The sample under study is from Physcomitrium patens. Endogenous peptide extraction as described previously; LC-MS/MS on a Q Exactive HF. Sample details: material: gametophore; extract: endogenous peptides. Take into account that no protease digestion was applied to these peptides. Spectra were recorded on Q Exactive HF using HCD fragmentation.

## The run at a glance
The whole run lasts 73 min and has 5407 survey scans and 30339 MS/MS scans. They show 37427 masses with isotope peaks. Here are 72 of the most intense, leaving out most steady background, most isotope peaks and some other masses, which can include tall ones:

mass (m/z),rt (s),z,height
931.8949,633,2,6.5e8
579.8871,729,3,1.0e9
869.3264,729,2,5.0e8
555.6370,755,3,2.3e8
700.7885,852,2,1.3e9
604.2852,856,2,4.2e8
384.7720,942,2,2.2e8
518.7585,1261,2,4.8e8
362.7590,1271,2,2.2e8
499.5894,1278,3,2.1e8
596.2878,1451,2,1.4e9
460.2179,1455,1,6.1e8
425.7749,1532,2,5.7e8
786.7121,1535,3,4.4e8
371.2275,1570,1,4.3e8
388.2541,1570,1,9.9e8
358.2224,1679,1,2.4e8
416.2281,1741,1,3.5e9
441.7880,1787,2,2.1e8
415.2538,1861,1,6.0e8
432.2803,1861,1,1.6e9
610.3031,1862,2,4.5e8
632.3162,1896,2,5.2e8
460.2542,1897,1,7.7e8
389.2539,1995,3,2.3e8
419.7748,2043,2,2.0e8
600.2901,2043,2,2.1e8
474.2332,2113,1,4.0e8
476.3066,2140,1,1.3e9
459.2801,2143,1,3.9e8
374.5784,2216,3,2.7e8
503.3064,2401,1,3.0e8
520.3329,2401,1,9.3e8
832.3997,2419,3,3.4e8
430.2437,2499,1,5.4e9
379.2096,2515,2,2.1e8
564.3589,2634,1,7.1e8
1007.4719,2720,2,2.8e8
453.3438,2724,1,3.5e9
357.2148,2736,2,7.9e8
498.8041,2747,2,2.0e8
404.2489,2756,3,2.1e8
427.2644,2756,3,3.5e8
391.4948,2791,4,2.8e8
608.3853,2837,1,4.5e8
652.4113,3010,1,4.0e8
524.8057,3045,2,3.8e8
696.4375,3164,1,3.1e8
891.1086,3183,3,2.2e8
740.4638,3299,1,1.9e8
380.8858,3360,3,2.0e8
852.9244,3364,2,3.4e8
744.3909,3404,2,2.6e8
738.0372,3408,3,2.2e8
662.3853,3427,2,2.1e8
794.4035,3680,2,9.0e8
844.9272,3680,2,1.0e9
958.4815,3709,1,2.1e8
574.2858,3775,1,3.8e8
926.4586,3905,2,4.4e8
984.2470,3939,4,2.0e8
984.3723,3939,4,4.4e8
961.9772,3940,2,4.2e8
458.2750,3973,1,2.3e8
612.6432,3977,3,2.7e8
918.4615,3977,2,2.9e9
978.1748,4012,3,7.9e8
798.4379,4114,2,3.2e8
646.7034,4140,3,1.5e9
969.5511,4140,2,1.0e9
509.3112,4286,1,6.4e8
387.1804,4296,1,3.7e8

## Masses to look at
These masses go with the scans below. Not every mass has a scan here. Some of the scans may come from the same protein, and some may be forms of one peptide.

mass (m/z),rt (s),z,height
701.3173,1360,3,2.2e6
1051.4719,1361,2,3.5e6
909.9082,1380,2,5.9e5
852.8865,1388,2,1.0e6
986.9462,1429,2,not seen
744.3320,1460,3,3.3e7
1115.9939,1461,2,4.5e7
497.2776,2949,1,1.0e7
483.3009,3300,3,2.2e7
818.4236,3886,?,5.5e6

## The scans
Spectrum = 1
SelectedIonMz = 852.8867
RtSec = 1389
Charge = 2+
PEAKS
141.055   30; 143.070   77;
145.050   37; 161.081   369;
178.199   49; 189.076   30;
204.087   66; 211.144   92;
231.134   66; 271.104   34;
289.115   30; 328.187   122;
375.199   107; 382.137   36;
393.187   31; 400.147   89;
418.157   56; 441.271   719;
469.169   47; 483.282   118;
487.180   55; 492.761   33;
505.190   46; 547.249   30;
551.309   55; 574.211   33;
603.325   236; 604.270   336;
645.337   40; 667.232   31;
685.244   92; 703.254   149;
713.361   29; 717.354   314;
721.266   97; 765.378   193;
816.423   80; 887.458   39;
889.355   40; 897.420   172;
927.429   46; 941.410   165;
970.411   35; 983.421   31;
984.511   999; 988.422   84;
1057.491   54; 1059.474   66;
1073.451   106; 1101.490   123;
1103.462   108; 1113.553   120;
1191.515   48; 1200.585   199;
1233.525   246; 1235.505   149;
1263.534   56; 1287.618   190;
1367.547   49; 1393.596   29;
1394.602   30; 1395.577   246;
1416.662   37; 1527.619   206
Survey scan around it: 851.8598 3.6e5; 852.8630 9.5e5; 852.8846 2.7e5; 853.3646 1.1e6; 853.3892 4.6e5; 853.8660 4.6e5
Ion assignments:
b(4)-18 271.104
b(4) 289.115
y(3) 375.199
b(5)-18 400.147
b(5) 418.157
b(6)-18 487.180
y(10)(2+) 492.761
b(6) 505.190
y(5) 547.249
b(7)-18 574.211
y(6) 604.270
b(8)-18 703.254
y(7) 717.354
b(8) 721.266
y(8) 816.423
y(9) 887.458
b(10) 889.355
b(11)-18 970.411
y(10) 984.511
b(11) 988.422
y(11) 1113.553
y(12) 1200.585
y(13) 1287.618
y(14) 1416.662
Likeliest peptide: SGGSESSEPAVIGGDARE
Probability correct: 0.99
Protein: Uncharacterized protein (LOC112274375, A0A2K1IRI1)

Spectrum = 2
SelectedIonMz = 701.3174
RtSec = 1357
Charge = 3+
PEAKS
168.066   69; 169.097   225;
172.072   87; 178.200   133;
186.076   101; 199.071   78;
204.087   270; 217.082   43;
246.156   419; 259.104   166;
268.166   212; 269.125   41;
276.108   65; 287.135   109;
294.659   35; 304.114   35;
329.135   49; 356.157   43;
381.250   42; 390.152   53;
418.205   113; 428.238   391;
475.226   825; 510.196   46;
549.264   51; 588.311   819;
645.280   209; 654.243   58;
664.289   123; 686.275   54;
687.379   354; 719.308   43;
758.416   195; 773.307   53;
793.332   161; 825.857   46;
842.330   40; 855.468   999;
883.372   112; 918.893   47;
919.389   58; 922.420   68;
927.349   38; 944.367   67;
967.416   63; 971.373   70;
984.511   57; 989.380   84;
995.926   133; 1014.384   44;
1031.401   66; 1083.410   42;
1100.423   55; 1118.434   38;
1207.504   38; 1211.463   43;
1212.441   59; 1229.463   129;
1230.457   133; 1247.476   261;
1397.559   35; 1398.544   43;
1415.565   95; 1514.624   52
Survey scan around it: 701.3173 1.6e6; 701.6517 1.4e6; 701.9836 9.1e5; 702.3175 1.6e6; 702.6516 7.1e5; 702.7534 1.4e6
Ion assignments:
int(PA) 169.097
b(2) 172.072
int(SE-18) 199.071
int(SE) 217.082
y(2) 246.156
b(3) 259.104
int(PAV) 268.166
int(PGN) 269.125
y(6)(2+) 294.659
int(SES) 304.114
b(4) 356.157
int(PAVI) 381.250
y(4) 418.205
y(9)(2+) 428.238
y(5) 475.226
b(6)-17 510.196
y(6) 588.311
b(8)-17 654.243
y(7) 687.379
y(8) 758.416
y(9) 855.468
y(20)(2+) 922.420
b(11)-17 927.349
b(11) 944.367
y(10) 984.511
b(12)-17 1014.384
b(12) 1031.401
b(13)-18 1100.423
b(13) 1118.434
b(14)-18 1229.463
b(14)-17 1230.457
b(14) 1247.476
b(16)-18 1397.559
b(16)-17 1398.544
b(16) 1415.565
b(17) 1514.624
Likeliest peptide: GNSPGNSGGSESSEPAVIGGDAR
Probability correct: 0.99
Protein: Uncharacterized protein (LOC112274375, A0A2K1IRI1)

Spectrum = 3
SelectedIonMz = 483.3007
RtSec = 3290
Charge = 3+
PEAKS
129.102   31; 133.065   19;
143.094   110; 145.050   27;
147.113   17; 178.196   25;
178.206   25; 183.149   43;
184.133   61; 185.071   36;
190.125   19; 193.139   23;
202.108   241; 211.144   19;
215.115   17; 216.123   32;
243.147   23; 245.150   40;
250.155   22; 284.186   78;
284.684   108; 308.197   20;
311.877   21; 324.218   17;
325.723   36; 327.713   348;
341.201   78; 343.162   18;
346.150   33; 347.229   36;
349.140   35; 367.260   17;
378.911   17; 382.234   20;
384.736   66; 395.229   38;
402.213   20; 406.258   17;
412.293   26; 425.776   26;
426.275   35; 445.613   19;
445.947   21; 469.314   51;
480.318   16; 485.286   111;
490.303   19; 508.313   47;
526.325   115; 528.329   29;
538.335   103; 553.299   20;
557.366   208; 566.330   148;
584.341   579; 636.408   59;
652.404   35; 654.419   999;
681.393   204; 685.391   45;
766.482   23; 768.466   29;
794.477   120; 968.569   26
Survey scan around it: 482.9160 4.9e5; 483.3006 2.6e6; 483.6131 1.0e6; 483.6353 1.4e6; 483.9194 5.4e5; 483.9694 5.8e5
Ion assignments:
y(1)-18 129.102
y(1) 147.113
int(PL-28) 183.149
int(PL) 211.144
int(PLP) 308.197
y(6)(2+) 327.713
b(7)(2+) 341.201
int(AVGD) 343.162
y(3) 347.229
int(PPLS) 395.229
b(4) 412.293
b(5) 469.314
int(PPLSL) 508.313
y(5) 557.366
b(6)-18 566.330
b(6) 584.341
y(6)-18 636.408
y(6) 654.419
b(7) 681.393
a(8) 766.482
b(8) 794.477
Likeliest peptide: KLAVGDPLPPLSLK
Probability correct: 0.99
Protein: thioredoxin-dependent peroxiredoxin (LOC112277170, A0A2K1IDG0)

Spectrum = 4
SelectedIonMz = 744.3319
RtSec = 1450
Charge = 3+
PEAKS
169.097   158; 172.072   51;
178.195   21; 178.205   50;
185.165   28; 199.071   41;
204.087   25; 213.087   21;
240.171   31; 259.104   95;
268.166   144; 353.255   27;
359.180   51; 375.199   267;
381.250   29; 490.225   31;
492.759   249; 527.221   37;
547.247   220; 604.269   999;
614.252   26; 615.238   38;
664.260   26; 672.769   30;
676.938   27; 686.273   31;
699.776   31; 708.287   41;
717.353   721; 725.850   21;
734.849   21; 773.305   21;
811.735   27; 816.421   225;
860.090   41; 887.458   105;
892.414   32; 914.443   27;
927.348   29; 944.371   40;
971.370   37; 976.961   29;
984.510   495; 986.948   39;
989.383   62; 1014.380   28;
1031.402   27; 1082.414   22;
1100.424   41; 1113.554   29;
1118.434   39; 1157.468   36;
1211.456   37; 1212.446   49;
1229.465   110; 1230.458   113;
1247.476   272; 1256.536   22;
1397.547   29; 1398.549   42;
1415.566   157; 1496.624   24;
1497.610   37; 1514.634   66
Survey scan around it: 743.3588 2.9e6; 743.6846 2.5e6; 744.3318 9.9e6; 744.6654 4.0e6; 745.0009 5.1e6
Compared with scan 2, this peptide measures about 129.04 Da heavier. Shared peaks include scan 2's b(2), b(3), b(11), b(12), b(13), b(14), b(16) and b(17). Moved by the same mass, divided by the ion's charge: that scan's y(2) to 375.199 (y(3) here), y(4) to 547.247 (y(5) here), y(5) to 604.269 (y(6) here), y(6) to 717.353 (y(7) here), y(6)(2+) to 359.180 (y(7)(2+) here).
Ion assignments:
int(PA) 169.097
b(2) 172.072
b(3) 259.104
int(PAV) 268.166
y(7)(2+) 359.180
y(3) 375.199
int(PAVI) 381.250
y(4) 490.225
y(10)(2+) 492.759
b(6) 527.221
y(5) 547.247
y(6) 604.269
b(7) 614.252
y(7) 717.353
y(8) 816.421
y(9) 887.458
b(11)-17 927.348
b(11) 944.371
y(10) 984.510
y(21)(2+) 986.948
b(12)-17 1014.380
b(12) 1031.402
b(13)-18 1100.424
y(11) 1113.554
b(13) 1118.434
b(14)-18 1229.465
b(14)-17 1230.458
b(14) 1247.476
b(16)-18 1397.547
b(16)-17 1398.549
b(16) 1415.566
b(17)-18 1496.624
b(17)-17 1497.610
b(17) 1514.634
Likeliest peptide: GNSPGNSGGSESSEPAVIGGDARE
Probability correct: 0.99
Protein: Uncharacterized protein (LOC112274375, A0A2K1IRI1)

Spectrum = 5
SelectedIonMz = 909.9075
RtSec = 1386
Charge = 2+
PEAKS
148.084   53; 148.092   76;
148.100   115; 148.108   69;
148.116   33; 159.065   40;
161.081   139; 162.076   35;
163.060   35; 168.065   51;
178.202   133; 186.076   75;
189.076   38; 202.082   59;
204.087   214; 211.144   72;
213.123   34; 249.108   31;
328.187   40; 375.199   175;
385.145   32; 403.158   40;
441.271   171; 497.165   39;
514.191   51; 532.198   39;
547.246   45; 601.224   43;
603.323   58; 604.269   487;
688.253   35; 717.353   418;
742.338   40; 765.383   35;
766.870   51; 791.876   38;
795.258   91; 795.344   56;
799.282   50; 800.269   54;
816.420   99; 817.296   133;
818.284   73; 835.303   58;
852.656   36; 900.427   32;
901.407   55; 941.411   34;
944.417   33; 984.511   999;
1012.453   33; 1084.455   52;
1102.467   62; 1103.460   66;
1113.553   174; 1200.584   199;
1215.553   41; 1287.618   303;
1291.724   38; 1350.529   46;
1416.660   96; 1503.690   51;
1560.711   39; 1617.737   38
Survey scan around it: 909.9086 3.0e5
Against scan 1, this peptide measures about 114.04 Da heavier. Shared peaks include scan 1's y(6), y(7), y(8), y(10), y(11), y(12), y(13) and y(14). Shifted by that mass: that scan's b(4) to 403.158 (b(5) here), b(5) to 532.198 (b(6) here), b(8) to 835.303 (b(9) here), b(11) to 1102.467 (b(12) here).
Ion assignments:
b(2) 202.082
y(3) 375.199
b(5)-18 385.145
b(5) 403.158
b(6)-18 514.191
b(6) 532.198
y(5) 547.246
b(7)-18 601.224
y(6) 604.269
b(8)-18 688.253
y(7) 717.353
y(8) 816.420
b(9)-18 817.296
b(9)-17 818.284
b(9) 835.303
y(10) 984.511
b(12)-18 1084.455
b(12) 1102.467
b(12) 13C 1103.460
y(11) 1113.553
y(12) 1200.584
b(13) 1215.553
y(13) 1287.618
y(14) 1416.660
y(15) 1503.690
y(16) 1560.711
y(17) 1617.737
Likeliest peptide: NSGGSESSEPAVIGGDARE
Probability correct: 0.99
Protein: Uncharacterized protein (LOC112274375, A0A2K1IRI1)

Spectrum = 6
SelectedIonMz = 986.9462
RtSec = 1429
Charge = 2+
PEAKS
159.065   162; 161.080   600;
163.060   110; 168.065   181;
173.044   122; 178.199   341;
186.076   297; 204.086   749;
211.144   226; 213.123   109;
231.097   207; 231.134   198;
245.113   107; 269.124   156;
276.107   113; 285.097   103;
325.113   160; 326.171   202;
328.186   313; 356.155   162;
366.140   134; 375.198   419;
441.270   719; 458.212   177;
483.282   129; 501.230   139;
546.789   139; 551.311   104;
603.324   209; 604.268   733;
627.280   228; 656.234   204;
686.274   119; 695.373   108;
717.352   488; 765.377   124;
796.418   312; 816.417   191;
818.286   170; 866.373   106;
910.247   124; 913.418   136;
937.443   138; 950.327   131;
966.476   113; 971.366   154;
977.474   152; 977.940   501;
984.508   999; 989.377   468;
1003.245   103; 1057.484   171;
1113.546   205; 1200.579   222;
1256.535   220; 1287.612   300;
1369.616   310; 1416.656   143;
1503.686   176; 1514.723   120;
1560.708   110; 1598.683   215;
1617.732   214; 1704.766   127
Compared with scan 5, this peptide measures about 154.08 Da heavier. Recurring here: scan 5's y(10), y(11), y(12), y(13), y(14), y(15), y(16) and y(17). Moved by the same mass: that scan's b(2) to 356.155 (b(4) here), b(6) to 686.274 (b(8) here), b(9) to 989.377 (b(11) here), b(12) to 1256.535 (b(14) here), b(13) to 1369.616 (b(15) here).
Ion assignments:
b(3) 269.124
b(4) 356.155
y(3) 375.198
y(6) 604.268
b(8) 686.274
y(7) 717.352
y(8) 816.417
b(20)(2+) 913.418
b(11)-18 971.366
p-18(2+) 977.940
y(10) 984.508
b(11) 989.377
y(11) 1113.546
y(12) 1200.579
b(14) 1256.535
y(13) 1287.612
b(15) 1369.616
y(14) 1416.656
y(15) 1503.686
y(16) 1560.708
b(18) 1598.683
y(17) 1617.732
y(18) 1704.766
Likeliest peptide: PGNSGGSESSEPAVIGGDARE
Probability correct: 0.99
Protein: Uncharacterized protein (LOC112274375, A0A2K1IRI1)

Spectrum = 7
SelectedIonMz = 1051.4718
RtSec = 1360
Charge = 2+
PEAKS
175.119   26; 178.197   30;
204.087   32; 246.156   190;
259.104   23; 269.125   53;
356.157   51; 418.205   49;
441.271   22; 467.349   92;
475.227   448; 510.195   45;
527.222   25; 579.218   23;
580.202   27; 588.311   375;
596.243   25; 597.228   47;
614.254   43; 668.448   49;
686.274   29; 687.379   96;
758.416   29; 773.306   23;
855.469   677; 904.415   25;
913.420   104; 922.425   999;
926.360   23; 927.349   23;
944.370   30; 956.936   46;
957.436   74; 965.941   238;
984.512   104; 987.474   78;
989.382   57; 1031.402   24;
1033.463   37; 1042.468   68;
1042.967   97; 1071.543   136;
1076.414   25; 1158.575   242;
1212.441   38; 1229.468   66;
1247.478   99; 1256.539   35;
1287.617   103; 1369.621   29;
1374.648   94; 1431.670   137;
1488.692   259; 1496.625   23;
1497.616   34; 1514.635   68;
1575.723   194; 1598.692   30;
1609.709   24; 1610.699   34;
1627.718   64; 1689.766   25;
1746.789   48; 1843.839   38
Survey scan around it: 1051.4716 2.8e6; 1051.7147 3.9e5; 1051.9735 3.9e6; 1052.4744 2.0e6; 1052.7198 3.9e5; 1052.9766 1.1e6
The same neutral mass as scan 2, at another charge and at about the same time. Recurring here: scan 2's y(4), y(5), y(6), y(7), y(8), y(9), y(10) and y(20)(2+).
Ion assignments:
y(1) 175.119
y(2) 246.156
b(3) 259.104
int(PGN) 269.125
b(4) 356.157
y(4) 418.205
y(5) 475.227
b(6)-17 510.195
b(6) 527.222
y(6) 588.311
b(7)-18 596.243
b(7)-17 597.228
b(7) 614.254
y(7) 687.379
y(8) 758.416
y(9) 855.469
y(20)-18(2+) 913.420
y(20)(2+) 922.425
b(11)-18 926.360
b(11)-17 927.349
b(11) 944.370
y(21)-18(2+) 956.936
y(21)-17(2+) 957.436
y(21)(2+) 965.941
y(10) 984.512
b(12) 1031.402
p-18(2+) 1042.468
p-17(2+) 1042.967
y(11) 1071.543
y(12) 1158.575
b(14)-18 1229.468
b(14) 1247.478
y(13) 1287.617
y(14) 1374.648
y(15) 1431.670
y(16) 1488.692
b(17)-18 1496.625
b(17)-17 1497.616
b(17) 1514.635
y(17) 1575.723
b(18)-18 1609.709
b(18)-17 1610.699
b(18) 1627.718
y(18) 1689.766
y(19) 1746.789
y(20) 1843.839
Likeliest peptide: GNSPGNSGGSESSEPAVIGGDAR
Probability correct: 0.99
Protein: Uncharacterized protein (LOC112274375, A0A2K1IRI1)

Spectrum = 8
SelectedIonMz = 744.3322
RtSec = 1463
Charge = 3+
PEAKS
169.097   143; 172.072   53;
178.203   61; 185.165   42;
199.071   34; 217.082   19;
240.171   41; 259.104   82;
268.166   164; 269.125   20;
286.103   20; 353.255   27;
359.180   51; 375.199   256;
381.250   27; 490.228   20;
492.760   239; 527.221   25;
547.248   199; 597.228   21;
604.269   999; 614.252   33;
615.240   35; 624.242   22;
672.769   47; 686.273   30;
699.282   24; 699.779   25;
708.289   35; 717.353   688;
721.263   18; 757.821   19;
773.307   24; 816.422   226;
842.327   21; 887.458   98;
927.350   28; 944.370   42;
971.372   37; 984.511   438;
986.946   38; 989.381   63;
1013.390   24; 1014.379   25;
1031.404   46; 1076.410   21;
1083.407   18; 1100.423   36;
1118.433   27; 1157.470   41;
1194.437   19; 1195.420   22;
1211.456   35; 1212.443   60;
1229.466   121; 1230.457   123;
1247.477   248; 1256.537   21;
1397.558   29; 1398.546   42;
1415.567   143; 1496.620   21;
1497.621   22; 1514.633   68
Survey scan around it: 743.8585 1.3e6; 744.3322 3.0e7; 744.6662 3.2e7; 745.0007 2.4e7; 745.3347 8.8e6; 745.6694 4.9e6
The same precursor as scan 4 and at about the same time. Shared peaks include that scan's y(6), y(7), y(7)(2+), y(8), y(9), y(10), y(10)(2+) and y(21)(2+).
Ion assignments:
int(PA) 169.097
b(2) 172.072
int(SE-18) 199.071
int(SE) 217.082
b(3) 259.104
int(PAV) 268.166
int(PGN) 269.125
y(7)(2+) 359.180
y(3) 375.199
int(PAVI) 381.250
y(4) 490.228
y(10)(2+) 492.760
b(6) 527.221
y(5) 547.248
b(7)-17 597.228
y(6) 604.269
b(7) 614.252
y(7) 717.353
y(8) 816.422
y(9) 887.458
b(11)-17 927.350
b(11) 944.370
y(10) 984.511
y(21)(2+) 986.946
b(12)-18 1013.390
b(12)-17 1014.379
b(12) 1031.404
b(13)-18 1100.423
b(13) 1118.433
b(14)-18 1229.466
b(14)-17 1230.457
b(14) 1247.477
b(16)-18 1397.558
b(16)-17 1398.546
b(16) 1415.567
b(17)-18 1496.620
b(17)-17 1497.621
b(17) 1514.633
Likeliest peptide: GNSPGNSGGSESSEPAVIGGDARE
Probability correct: 0.99
Protein: Uncharacterized protein (LOC112274375, A0A2K1IRI1)

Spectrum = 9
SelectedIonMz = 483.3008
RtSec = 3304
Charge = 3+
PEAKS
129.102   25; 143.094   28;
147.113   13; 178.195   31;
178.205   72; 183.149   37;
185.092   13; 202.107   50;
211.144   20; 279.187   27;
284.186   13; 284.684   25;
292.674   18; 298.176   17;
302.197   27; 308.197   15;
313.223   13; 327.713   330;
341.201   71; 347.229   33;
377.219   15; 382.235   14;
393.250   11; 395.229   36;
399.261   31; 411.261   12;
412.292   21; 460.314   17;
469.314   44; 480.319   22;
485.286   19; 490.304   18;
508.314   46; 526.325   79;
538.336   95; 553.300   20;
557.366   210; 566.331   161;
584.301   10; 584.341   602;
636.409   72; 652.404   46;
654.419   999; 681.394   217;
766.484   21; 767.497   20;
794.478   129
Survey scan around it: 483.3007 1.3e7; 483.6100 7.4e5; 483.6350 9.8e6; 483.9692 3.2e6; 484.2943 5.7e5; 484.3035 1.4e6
Same precursor as scan 3 and at about the same time. Recurring here: scan 3's b(7), b(7)(2+), b(8), y(1), y(3), y(5), y(6) and y(6)(2+).
Ion assignments:
y(1)-18 129.102
y(1) 147.113
int(PL-28) 183.149
int(PL) 211.144
y(5)(2+) 279.187
b(6)(2+) 292.674
int(PLS) 298.176
int(PLP) 308.197
b(3) 313.223
y(6)(2+) 327.713
b(7)(2+) 341.201
y(3) 347.229
int(PPLS) 395.229
int(PLSL) 411.261
b(4) 412.292
y(4) 460.314
b(5) 469.314
int(PPLSL) 508.314
y(5) 557.366
b(6)-18 566.331
b(6) 584.341
y(6)-18 636.409
y(6) 654.419
b(7) 681.394
a(8) 766.484
y(7) 767.497
b(8) 794.478
Likeliest peptide: KLAVGDPLPPLSLK
Probability correct: 0.99
Protein: thioredoxin-dependent peroxiredoxin (LOC112277170, A0A2K1IDG0)

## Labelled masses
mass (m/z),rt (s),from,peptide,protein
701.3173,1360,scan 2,GNSPGNSGGSESSEPAVIGGDAR,Uncharacterized protein (A0A2K1IRI1)
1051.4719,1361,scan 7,GNSPGNSGGSESSEPAVIGGDAR,Uncharacterized protein (A0A2K1IRI1)
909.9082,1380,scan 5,NSGGSESSEPAVIGGDARE,Uncharacterized protein (A0A2K1IRI1)
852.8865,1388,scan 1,SGGSESSEPAVIGGDARE,Uncharacterized protein (A0A2K1IRI1)
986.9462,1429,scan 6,PGNSGGSESSEPAVIGGDARE,Uncharacterized protein (A0A2K1IRI1)
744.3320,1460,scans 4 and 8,GNSPGNSGGSESSEPAVIGGDARE,Uncharacterized protein (A0A2K1IRI1)
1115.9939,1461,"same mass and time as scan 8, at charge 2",GNSPGNSGGSESSEPAVIGGDARE,Uncharacterized protein (A0A2K1IRI1)
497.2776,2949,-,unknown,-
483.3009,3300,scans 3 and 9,KLAVGDPLPPLSLK,thioredoxin-dependent peroxiredoxin (A0A2K1IDG0)
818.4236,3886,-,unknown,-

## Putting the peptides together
- Scans 1, 2, 4, 5, 6, 7 and 8: 5 peptides of Uncharacterized protein (LOC112274375, A0A2K1IRI1). These scans cover residues 177-200 of its 200 residues.